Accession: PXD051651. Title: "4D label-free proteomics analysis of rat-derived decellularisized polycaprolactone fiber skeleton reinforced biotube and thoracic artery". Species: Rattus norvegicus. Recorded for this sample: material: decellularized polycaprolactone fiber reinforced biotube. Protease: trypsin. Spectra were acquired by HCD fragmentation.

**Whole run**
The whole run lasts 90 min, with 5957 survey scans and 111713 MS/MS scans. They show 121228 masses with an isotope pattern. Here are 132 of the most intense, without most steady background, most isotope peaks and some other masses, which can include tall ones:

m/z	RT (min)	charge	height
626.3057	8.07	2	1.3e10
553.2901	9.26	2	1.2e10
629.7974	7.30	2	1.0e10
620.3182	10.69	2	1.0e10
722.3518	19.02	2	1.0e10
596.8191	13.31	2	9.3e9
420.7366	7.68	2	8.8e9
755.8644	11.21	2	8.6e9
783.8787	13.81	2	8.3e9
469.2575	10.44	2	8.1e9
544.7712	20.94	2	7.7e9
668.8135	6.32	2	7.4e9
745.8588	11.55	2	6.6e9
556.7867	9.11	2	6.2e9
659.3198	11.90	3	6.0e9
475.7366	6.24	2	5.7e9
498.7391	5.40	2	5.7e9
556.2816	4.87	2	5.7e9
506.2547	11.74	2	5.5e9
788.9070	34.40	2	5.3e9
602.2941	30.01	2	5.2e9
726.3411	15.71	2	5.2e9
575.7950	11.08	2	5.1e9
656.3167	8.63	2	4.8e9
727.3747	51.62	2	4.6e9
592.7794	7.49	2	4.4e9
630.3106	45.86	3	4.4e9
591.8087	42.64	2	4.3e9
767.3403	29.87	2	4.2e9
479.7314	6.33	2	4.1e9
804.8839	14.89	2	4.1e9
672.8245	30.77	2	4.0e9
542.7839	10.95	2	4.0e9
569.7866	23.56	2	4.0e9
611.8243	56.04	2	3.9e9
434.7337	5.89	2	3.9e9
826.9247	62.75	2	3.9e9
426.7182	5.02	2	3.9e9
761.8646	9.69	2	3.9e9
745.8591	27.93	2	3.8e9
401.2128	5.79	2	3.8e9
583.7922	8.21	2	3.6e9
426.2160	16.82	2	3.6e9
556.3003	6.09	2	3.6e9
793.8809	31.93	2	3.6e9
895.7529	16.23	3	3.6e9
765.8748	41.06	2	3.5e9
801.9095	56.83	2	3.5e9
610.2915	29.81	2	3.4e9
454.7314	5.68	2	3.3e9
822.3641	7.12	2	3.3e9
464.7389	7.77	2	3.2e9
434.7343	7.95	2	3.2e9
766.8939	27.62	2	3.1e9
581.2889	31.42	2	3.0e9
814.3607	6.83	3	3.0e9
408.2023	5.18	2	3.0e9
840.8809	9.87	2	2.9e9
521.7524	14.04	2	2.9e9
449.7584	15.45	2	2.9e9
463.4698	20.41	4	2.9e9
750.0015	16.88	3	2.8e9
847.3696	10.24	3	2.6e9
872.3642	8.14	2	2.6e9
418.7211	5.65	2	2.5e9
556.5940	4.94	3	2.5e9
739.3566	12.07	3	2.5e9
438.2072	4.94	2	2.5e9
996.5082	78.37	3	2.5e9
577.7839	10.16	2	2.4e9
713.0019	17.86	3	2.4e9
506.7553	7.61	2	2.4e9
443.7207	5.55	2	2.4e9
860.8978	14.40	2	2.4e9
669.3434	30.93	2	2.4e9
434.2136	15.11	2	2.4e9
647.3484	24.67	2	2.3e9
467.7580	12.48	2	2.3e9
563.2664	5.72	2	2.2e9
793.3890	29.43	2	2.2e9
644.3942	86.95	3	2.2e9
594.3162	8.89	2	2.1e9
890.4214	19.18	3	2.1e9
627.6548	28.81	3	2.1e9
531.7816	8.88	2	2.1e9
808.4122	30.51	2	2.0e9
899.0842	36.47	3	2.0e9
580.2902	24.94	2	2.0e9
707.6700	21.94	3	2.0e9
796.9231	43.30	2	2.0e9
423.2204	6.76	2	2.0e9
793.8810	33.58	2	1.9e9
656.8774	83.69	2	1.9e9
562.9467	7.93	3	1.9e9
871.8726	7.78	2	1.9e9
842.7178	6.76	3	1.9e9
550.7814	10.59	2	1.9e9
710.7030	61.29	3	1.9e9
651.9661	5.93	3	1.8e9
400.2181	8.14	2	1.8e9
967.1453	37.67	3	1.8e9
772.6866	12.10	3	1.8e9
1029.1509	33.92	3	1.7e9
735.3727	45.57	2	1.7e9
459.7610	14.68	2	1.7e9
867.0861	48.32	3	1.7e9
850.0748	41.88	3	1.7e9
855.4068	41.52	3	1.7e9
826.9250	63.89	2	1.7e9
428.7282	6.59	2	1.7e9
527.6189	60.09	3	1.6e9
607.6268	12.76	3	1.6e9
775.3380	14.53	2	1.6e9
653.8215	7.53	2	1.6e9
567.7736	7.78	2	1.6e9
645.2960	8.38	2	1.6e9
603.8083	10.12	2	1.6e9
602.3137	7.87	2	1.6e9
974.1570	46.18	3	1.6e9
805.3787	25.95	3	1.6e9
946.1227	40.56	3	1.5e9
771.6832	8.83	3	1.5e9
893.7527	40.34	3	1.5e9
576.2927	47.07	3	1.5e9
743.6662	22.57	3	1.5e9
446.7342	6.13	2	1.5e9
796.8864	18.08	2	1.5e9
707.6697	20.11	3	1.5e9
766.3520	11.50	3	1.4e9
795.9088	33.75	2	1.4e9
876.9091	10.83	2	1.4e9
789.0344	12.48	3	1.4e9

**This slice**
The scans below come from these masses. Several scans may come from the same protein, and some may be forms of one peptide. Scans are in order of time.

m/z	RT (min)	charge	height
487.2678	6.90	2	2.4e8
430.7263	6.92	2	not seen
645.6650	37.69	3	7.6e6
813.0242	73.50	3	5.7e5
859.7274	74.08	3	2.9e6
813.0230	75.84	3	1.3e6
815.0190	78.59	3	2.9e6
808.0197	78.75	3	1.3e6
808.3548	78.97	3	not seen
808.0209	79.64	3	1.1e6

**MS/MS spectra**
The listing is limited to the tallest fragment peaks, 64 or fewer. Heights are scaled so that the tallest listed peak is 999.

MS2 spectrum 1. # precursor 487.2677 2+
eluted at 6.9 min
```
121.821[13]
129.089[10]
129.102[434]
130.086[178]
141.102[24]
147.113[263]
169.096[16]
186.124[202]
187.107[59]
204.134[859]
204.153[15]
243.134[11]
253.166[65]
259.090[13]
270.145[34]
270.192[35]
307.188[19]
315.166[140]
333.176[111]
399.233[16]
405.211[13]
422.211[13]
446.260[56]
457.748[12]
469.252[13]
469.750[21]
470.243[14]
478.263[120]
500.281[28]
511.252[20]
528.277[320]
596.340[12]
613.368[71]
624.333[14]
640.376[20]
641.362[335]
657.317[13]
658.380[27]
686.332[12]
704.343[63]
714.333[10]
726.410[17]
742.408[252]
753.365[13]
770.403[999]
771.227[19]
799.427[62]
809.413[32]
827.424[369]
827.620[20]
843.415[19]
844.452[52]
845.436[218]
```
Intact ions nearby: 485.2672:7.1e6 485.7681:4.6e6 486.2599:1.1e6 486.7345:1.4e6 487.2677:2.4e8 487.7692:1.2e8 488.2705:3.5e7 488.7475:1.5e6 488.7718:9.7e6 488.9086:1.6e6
Ion assignments:
* 129.102 = y1-H2O+
* 130.086 = y1-NH3+
* 147.113 = y1+
* 186.124 = y2-H2O+
* 187.107 = y2-NH3+
* 204.134 = y2+
* 243.134 = int EI
* 253.166 = b2-NH3+
* 259.090 = int EE
* 270.192 = b2+
* 315.166 = y3-H2O+
* 333.176 = y3+
* 399.233 = b3+
* 405.211 = b7-H2O++
* 422.211 = y7-NH3++
* 446.260 = y4+
* 478.263 = precursor-H2O++
* 500.281 = a4+
* 511.252 = b4-NH3+
* 528.277 = b4+
* 613.368 = a5+
* 624.333 = b5-NH3+
* 641.362 = b5+
* 686.332 = y6-H2O+
* 704.343 = y6+
* 742.408 = a6+
* 770.403 = b6+
* 799.427 = a7+
* 809.413 = b7-H2O+
* 827.424 = b7+
* 843.415 = y7-NH3+
Matches: {"LREEIEGK": "very high"}
Source protein: Periostin (Postn, A0A8I6AHK0)

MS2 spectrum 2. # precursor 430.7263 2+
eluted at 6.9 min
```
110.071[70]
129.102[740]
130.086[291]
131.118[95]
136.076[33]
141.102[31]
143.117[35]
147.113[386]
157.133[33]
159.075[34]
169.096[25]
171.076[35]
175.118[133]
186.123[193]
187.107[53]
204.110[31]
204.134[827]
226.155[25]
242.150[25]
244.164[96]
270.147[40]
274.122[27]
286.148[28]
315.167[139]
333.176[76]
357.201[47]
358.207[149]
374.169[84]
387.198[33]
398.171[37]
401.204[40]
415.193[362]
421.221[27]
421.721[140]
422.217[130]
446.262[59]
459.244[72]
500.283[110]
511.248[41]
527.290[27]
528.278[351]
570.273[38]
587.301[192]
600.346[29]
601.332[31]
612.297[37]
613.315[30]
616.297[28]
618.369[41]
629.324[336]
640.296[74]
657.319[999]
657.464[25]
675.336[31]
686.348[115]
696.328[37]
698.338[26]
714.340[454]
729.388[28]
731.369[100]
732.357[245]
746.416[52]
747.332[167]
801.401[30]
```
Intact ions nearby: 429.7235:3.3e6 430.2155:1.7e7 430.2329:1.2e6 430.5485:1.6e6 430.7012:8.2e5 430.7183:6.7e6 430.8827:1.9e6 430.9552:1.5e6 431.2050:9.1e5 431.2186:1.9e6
Compared with scan 1, the neutral mass is about 113.08 Da lighter. The peaks in common include scan 1's y1+, y2+, y3+ and y4+. Moved by the same mass: that scan's b3+ to 286.148 (b2+ here), b4+ to 415.193 (b3+ here), b5+ to 528.278 (b4+ here), b6+ to 657.319 (b5+ here), b7+ to 714.340 (b6+ here).
Ion assignments:
* 129.102 = y1-H2O+
* 130.086 = y1-NH3+
* 147.113 = y1+
* 186.123 = y2-H2O+
* 187.107 = y2-NH3+
* 204.134 = y2+
* 286.148 = b2+
* 315.167 = y3-H2O+
* 333.176 = y3+
* 387.198 = a3+
* 398.171 = b3-NH3+
* 415.193 = b3+
* 421.721 = precursor-H2O++
* 422.217 = precursor-NH3++
* 446.262 = y4+
* 500.283 = a4+
* 511.248 = b4-NH3+
* 528.278 = b4+
* 629.324 = a5+
* 640.296 = b5-NH3+
* 657.319 = b5+
* 686.348 = a6+
* 696.328 = b6-H2O+
* 714.340 = b6+
Matches: {"REEIEGK": "very high"}
Source protein: Periostin (Postn, A0A8I6AHK0)

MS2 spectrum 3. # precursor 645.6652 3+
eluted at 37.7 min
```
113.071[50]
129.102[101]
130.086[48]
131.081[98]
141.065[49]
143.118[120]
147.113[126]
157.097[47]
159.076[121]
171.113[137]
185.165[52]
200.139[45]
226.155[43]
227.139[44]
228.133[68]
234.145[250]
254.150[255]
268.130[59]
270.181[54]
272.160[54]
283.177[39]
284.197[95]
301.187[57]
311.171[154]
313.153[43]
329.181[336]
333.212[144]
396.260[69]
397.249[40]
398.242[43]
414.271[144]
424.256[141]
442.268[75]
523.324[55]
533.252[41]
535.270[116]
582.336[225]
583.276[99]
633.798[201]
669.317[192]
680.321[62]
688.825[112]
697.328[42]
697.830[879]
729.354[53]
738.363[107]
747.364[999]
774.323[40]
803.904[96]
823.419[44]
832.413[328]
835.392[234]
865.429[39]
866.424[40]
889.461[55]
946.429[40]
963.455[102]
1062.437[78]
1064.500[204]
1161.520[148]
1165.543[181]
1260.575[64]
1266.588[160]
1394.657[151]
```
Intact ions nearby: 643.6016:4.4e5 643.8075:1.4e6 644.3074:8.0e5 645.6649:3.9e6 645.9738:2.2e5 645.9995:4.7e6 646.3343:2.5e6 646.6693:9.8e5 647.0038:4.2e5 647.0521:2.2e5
Ion assignments:
* 129.102 = y1-H2O+
* 130.086 = y1-NH3+
* 131.081 = a2+
* 141.065 = b2-H2O+
* 143.118 = int LG-CO
* 147.113 = y1+
* 157.097 = int VG
* 159.076 = b2+
* 171.113 = int LG
* 228.133 = int VGA
* 234.145 = y2+
* 254.150 = b3-H2O+
* 270.181 = int GIV
* 272.160 = b3+
* 284.197 = int LGI
* 301.187 = a4+
* 311.171 = b4-H2O+
* 329.181 = b4+
* 333.212 = y3+
* 414.271 = a5+
* 424.256 = b5-H2O+
* 442.268 = b5+
* 523.324 = b6-H2O+
* 535.270 = y5+
* 583.276 = y10++
* 633.798 = y11++
* 669.317 = y12++
* 680.321 = y6-H2O+
* 688.825 = y13-H2O++
* 697.830 = y13++
* 738.363 = y14-H2O++
* 747.364 = y14++
* 803.904 = y15++
* 823.419 = y16-H2O++
* 832.413 = y16++
* 835.392 = y7+
* 946.429 = y8-NH3+
* 963.455 = y8+
* 1064.500 = y9+
* 1165.543 = y10+
* 1266.588 = y11+
* 1394.657 = y13+
Matches: {"GTLGIVGATTTQHYSDVSK": "very high"}
Source protein: Periostin (Postn, A0A8I6AHK0)

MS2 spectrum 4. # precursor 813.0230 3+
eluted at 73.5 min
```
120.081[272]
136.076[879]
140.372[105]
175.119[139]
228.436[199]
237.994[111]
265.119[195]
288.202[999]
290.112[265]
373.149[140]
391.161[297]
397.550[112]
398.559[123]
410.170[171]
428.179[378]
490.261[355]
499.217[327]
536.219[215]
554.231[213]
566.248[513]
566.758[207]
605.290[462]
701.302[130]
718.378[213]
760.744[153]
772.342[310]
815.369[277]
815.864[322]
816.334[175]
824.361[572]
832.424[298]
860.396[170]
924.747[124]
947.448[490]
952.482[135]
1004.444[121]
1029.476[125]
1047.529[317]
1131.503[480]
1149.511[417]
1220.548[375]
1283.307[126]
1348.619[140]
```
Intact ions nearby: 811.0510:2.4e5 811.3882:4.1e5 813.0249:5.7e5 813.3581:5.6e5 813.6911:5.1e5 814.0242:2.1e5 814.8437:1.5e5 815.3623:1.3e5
Ion assignments:
* 120.081 = imm. F
* 136.076 = imm. Y
* 175.119 = y1+
* 265.119 = int YT
* 288.202 = y2+
* 290.112 = b3-H2O+
* 391.161 = b4-H2O+
* 410.170 = int YTY-H2O
* 428.179 = int YTY
* 490.261 = y4+
* 499.217 = int PSNEA
* 554.231 = b5-H2O+
* 566.248 = y9-H2O++
* 566.758 = y9-NH3++
* 605.290 = y5+
* 701.302 = b6-H2O+
* 718.378 = y6+
* 772.342 = b7-H2O+
* 815.369 = y14-H2O++
* 815.864 = y14-NH3++
* 824.361 = y14++
* 832.424 = y7+
* 947.448 = y8+
* 1131.503 = y9-H2O+
* 1149.511 = y9+
* 1220.548 = y10+
Matches: {"GSYTYFAPSNEAW(+15.99)DNLDSDIR": "high"}
Source protein: Periostin (Postn, A0A8I6AHK0)

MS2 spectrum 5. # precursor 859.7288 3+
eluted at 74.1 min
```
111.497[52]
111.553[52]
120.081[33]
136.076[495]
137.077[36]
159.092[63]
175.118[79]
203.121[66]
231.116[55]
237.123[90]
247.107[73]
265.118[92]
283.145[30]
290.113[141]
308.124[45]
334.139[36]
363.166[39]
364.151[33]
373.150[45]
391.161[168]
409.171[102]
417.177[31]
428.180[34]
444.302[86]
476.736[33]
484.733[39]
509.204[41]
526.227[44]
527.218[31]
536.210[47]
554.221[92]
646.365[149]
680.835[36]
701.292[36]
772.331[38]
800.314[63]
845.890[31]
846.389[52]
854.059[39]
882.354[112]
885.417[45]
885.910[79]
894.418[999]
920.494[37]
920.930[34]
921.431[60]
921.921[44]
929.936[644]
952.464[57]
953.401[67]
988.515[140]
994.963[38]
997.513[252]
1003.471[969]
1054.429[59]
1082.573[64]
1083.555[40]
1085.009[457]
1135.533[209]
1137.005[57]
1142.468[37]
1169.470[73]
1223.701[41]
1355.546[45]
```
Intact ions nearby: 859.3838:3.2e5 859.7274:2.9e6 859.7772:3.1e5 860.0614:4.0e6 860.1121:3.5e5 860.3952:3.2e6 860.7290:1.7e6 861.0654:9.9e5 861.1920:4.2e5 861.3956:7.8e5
Ion assignments:
* 120.081 = imm. F
* 136.076 = imm. Y
* 137.077 = imm. Y isotope
* 159.092 = imm. W
* 175.118 = y1+
* 237.123 = int YT-CO
* 247.107 = int YT-H2O
* 265.118 = int YT
* 290.113 = b3-H2O+
* 308.124 = b3+
* 373.150 = int AWD
* 391.161 = b4-H2O+
* 409.171 = b4+
* 428.180 = int YTY
* 444.302 = y3+
* 554.221 = b5-H2O+
* 646.365 = y5+
* 680.835 = y11++
* 701.292 = b6-H2O+
* 772.331 = b7-H2O+
* 845.890 = y14++
* 846.389 = y14++ isotope
* 854.059 = precursor-NH3+++
* 885.417 = y15-H2O++
* 885.910 = y15-NH3++
* 894.418 = y15++
* 920.930 = y16-H2O++
* 921.431 = y16-NH3++
* 929.936 = y16++
* 988.515 = y8+
* 994.963 = y17-NH3++
* 1003.471 = y17++
* 1085.009 = y18++
* 1135.533 = y19++
Matches: {"GSYTYFAPSNEAWDNLDSDIRR": "very high"}
Source protein: Periostin (Postn, A0A8I6AHK0)

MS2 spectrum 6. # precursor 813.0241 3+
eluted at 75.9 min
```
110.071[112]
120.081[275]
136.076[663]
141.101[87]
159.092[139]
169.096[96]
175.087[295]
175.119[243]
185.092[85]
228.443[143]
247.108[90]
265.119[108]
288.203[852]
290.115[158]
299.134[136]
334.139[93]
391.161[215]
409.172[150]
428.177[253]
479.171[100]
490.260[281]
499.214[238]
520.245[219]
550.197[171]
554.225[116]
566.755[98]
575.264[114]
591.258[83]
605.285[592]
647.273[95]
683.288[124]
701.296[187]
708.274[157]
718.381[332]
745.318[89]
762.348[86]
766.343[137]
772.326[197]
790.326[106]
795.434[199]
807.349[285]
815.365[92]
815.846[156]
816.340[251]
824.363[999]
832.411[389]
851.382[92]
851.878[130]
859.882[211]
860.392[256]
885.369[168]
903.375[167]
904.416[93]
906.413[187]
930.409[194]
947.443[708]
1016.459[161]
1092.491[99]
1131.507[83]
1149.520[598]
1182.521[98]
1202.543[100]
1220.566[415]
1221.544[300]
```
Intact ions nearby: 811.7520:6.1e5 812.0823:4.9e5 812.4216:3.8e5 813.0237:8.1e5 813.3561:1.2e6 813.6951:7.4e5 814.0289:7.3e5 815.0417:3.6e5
The same precursor as scan 4, but 2 min later. The peaks in common include scan 4's y4+, y5+, y6+, y7+, y8+, y9+, y10+ and y14++.
Ion assignments:
* 120.081 = imm. F
* 136.076 = imm. Y
* 141.101 = int AP-CO
* 159.092 = imm. W
* 169.096 = int AP
* 175.119 = y1+
* 185.092 = int PS
* 247.108 = int YT-H2O
* 265.119 = int YT
* 288.203 = y2+
* 290.115 = b3-H2O+
* 299.134 = int PSN
* 391.161 = b4-H2O+
* 409.172 = b4+
* 428.177 = int PSNE
* 490.260 = y4+
* 499.214 = int PSNEA
* 554.225 = b5-H2O+
* 566.755 = y9-NH3++
* 575.264 = y9++
* 605.285 = y5+
* 701.296 = b6-H2O+
* 718.381 = y6+
* 762.348 = a7+
* 772.326 = b7-H2O+
* 790.326 = b7+
* 807.349 = precursor-NH3+++
* 815.365 = y14-H2O++
* 815.846 = y14-NH3++
* 824.363 = y14++
* 832.411 = y7+
* 851.382 = y15-NH3++
* 851.878 = y15-NH3++ isotope
* 859.882 = y15++
* 930.409 = y8-NH3+
* 947.443 = y8+
* 1131.507 = y9-H2O+
* 1149.520 = y9+
* 1202.543 = y10-H2O+
* 1220.566 = y10+
Matches: {"GSYTYFAPSNEAW(+15.99)DNLDSDIR": "high"}
Source protein: Periostin (Postn, A0A8I6AHK0)

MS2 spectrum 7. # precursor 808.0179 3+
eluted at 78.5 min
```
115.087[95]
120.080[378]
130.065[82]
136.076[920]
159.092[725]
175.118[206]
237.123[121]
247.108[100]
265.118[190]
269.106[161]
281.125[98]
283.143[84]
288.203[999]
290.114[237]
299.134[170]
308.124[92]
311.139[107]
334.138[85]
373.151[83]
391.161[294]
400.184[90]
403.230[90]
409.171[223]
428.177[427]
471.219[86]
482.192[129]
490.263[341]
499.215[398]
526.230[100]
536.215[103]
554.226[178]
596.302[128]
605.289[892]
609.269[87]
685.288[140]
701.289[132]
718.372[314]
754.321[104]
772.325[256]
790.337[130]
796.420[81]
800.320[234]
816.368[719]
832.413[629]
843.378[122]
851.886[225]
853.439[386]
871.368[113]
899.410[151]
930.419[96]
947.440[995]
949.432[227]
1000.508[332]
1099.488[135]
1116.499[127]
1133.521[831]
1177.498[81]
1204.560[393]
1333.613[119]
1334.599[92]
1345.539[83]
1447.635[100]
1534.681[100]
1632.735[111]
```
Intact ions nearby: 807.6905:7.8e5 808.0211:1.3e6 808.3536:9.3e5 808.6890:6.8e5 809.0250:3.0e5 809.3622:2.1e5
Ion assignments:
* 120.080 = imm. F
* 136.076 = imm. Y
* 159.092 = imm. W
* 175.118 = y1+
* 237.123 = y4-NH3++
* 247.108 = int YT-H2O
* 265.118 = int YT
* 281.125 = int PSN-H2O
* 283.143 = int YF-CO
* 288.203 = y2+
* 290.114 = b3-H2O+
* 299.134 = int PSN
* 308.124 = b3+
* 311.139 = int YF
* 373.151 = int AWD
* 391.161 = b4-H2O+
* 403.230 = y3+
* 409.171 = b4+
* 428.177 = int PSNE
* 490.263 = y4+
* 499.215 = int PSNEA
* 554.226 = b5-H2O+
* 605.289 = y5+
* 685.288 = int PSNEAW
* 701.289 = b6-H2O+
* 718.372 = y6+
* 772.325 = b7-H2O+
* 790.337 = b7+
* 816.368 = y14++
* 832.413 = y7+
* 843.378 = y15-NH3++
* 851.886 = y15++
* 930.419 = y8-NH3+
* 947.440 = y8+
* 1116.499 = y9-NH3+
* 1133.521 = y9+
* 1204.560 = y10+
* 1333.613 = y11+
* 1447.635 = y12+
* 1534.681 = y13+
Matches: {"GSYTYFAPSNEAWDNLDSDIR isolated at M+1": "high"}
Source protein: Periostin (Postn, A0A8I6AHK0)

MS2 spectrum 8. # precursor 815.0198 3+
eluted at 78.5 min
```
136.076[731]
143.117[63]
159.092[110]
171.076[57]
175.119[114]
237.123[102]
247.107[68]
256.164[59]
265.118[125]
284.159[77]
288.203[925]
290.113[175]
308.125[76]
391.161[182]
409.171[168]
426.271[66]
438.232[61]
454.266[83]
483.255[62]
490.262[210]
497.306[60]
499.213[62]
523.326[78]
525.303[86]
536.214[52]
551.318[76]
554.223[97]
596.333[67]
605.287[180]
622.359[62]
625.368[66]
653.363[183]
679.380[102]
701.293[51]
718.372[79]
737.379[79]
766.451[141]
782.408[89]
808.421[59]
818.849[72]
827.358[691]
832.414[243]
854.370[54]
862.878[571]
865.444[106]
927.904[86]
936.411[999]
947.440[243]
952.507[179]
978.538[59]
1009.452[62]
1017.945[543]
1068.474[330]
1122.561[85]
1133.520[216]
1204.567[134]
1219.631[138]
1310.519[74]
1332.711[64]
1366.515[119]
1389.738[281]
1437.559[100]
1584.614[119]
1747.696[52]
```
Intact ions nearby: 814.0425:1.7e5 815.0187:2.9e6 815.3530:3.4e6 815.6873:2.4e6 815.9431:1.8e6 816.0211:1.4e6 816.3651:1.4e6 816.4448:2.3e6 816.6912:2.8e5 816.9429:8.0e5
Against scan 6, the neutral mass is about 5.99 Da heavier. Shared peaks include scan 6's b4+, y1+, y2+, y4+, y5+, y6+, y7+ and y8+. Moved by the same mass, divided by the ion's charge: scan 6's y14++ to 827.358, y15++ to 862.878.
Ion assignments:
* 136.076 = imm. Y
* 159.092 = imm. W
* 175.119 = y1+
* 237.123 = y4-NH3++
* 247.107 = int YT-H2O
* 265.118 = int YT
* 288.203 = y2+
* 290.113 = b3-H2O+
* 308.125 = b3+
* 391.161 = b4-H2O+
* 409.171 = b4+
* 490.262 = y4+
* 554.223 = b5-H2O+
* 605.287 = y5+
* 701.293 = b6-H2O+
* 718.372 = y6+
* 818.849 = y14-NH3++
* 827.358 = y14++
* 832.414 = y7+
* 854.370 = y15-NH3++
* 862.878 = y15++
* 927.904 = y16-NH3++
* 936.411 = y16++
* 947.440 = y8+
* 1017.945 = y17++
* 1068.474 = y18++
* 1133.520 = y9+
* 1204.567 = y10+
* 1310.519 = b12+
Matches: {"GSYTYFAPSNEAWDNLDSDIR, carrying a sodium ion in place of a proton (+21.982 Da) at an undetermined site": "high"}
Source protein: Periostin (Postn, A0A8I6AHK0)

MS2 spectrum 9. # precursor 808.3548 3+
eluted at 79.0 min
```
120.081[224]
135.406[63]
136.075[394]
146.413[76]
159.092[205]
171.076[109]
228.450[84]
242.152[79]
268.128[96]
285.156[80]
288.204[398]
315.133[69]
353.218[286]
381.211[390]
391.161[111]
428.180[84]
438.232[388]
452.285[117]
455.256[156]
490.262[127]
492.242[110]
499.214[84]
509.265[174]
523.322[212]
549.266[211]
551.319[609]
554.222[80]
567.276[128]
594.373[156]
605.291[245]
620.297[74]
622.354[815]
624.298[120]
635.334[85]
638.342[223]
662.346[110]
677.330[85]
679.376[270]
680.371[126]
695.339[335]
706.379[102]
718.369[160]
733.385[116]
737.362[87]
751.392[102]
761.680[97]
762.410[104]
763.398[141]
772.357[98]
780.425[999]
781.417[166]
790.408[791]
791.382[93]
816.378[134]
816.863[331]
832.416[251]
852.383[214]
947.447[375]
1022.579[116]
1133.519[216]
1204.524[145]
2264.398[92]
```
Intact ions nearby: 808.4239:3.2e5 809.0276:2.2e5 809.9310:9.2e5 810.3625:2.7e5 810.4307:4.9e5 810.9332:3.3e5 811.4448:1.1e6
Ion assignments:
* 120.081 = imm. F
* 136.075 = imm. Y
* 159.092 = imm. W
* 288.204 = y2+
* 391.161 = b4-H2O+
* 428.180 = int YTY
* 490.262 = y4+
* 554.222 = b5-H2O+
* 605.291 = y5+
* 718.369 = y6+
* 816.863 = y14++
* 832.416 = y7+
* 852.383 = y15++
* 947.447 = y8+
* 1133.519 = y9+
Matches: {"GSYTYFAPSN(+0.98)EAWDNLDSDIR isolated at M+1": "high"}
Source protein: Periostin (Postn, A0A8I6AHK0)

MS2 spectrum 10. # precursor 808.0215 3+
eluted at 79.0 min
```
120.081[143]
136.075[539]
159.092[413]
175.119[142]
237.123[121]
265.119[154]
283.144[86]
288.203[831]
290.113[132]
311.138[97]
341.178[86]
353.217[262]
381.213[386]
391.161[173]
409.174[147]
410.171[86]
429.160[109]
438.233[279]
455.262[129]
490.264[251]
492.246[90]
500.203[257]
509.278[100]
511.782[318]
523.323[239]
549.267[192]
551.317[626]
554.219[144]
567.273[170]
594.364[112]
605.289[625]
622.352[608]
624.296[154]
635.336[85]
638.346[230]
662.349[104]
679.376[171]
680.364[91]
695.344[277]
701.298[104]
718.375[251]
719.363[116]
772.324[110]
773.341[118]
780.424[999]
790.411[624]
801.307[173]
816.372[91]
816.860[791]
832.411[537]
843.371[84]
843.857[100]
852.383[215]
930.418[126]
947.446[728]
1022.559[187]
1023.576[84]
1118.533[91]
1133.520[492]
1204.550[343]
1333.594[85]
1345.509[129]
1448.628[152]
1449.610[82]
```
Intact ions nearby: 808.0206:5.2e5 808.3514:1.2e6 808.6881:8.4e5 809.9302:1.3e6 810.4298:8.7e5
Against scan 4, the neutral mass is about 15.00 Da lighter. Recurring here: that scan's y1+, y2+, y4+, y5+, y6+, y7+ and y8+. Moved by the same mass, divided by the ion's charge: scan 4's y14++ to 816.860.
Ion assignments:
* 120.081 = imm. F
* 136.075 = imm. Y
* 159.092 = imm. W
* 175.119 = y1+
* 237.123 = y4-NH3++
* 265.119 = int YT
* 283.144 = int YF-CO
* 288.203 = y2+
* 290.113 = b3-H2O+
* 311.138 = int YF
* 391.161 = b4-H2O+
* 409.174 = b4+
* 429.160 = int PSN(+0.98)E
* 490.264 = y4+
* 500.203 = int PSN(+0.98)EA
* 554.219 = b5-H2O+
* 567.273 = y9++
* 605.289 = y5+
* 701.298 = b6-H2O+
* 718.375 = y6+
* 772.324 = b7-H2O+
* 816.860 = y14++
* 832.411 = y7+
* 843.371 = y15-H2O++
* 843.857 = y15-NH3++
* 852.383 = y15++
* 930.418 = y8-NH3+
* 947.446 = y8+
* 1133.520 = y9+
* 1204.550 = y10+
* 1333.594 = y11+
* 1448.628 = y12+
Matches: {"GSYTYFAPSN(+0.98)EAWDNLDSDIR": "very high"}
Source protein: Periostin (Postn, A0A8I6AHK0)

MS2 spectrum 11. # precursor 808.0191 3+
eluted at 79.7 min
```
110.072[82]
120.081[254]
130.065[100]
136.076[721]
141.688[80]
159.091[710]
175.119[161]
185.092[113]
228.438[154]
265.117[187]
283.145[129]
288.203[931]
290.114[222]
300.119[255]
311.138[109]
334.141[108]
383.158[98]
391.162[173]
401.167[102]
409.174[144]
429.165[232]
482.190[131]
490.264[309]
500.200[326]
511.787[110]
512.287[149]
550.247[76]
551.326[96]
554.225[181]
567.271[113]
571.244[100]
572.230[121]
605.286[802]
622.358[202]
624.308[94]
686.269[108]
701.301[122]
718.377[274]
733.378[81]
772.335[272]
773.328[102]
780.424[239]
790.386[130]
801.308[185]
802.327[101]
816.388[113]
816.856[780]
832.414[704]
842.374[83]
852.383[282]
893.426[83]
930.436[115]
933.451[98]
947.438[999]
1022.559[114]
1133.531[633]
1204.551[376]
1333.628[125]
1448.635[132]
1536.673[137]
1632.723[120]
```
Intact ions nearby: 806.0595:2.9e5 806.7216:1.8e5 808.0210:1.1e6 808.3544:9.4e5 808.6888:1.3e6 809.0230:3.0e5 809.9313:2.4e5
The same precursor as scan 10. Shared peaks include scan 10's y7+, y8+, y9+, y9++, y10+, y12+, y14++ and y15++.
Ion assignments:
* 120.081 = imm. F
* 136.076 = imm. Y
* 159.091 = imm. W
* 175.119 = y1+
* 185.092 = int PS
* 265.117 = int YT
* 283.145 = int YF-CO
* 288.203 = y2+
* 290.114 = b3-H2O+
* 300.119 = int PSN(+0.98)
* 311.138 = int YF
* 391.162 = b4-H2O+
* 409.174 = b4+
* 429.165 = int PSN(+0.98)E
* 490.264 = y4+
* 500.200 = int PSN(+0.98)EA
* 554.225 = b5-H2O+
* 567.271 = y9++
* 572.230 = b5+
* 605.286 = y5+
* 701.301 = b6-H2O+
* 718.377 = y6+
* 772.335 = b7-H2O+
* 816.856 = y14++
* 832.414 = y7+
* 852.383 = y15++
* 947.438 = y8+
* 1133.531 = y9+
* 1204.551 = y10+
* 1333.628 = y11+
* 1448.635 = y12+
* 1632.723 = y14+
Matches: {"GSYTYFAPSN(+0.98)EAWDNLDSDIR": "high"}
Source protein: Periostin (Postn, A0A8I6AHK0)

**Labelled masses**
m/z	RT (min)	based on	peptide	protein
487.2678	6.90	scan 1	LREEIEGK	Postn
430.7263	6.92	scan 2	REEIEGK	Postn
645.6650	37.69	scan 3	GTLGIVGATTTQHYSDVSK	Postn
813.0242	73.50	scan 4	GSYTYFAPSNEAW(+15.99)DNLDSDIR	Postn
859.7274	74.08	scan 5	GSYTYFAPSNEAWDNLDSDIRR	Postn
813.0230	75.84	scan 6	GSYTYFAPSNEAW(+15.99)DNLDSDIR	Postn
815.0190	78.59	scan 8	GSYTYFAPSNEAWDNLDSDIR plus a sodium ion in place of a proton (+21.982 Da), site not determined	Postn
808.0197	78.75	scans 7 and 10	GSYTYFAPSN(+0.98)EAWDNLDSDIR	Postn
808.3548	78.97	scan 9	GSYTYFAPSN(+0.98)EAWDNLDSDIR isolated at M+1	Postn
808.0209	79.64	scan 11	GSYTYFAPSN(+0.98)EAWDNLDSDIR	Postn

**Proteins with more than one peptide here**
- Scans 1, 2, 3, 4, 5, 6, 7, 8, 9, 10 and 11: 5 peptides of Periostin (Postn, A0A8I6AHK0). These scans cover residues 105-153 of its 838 residues.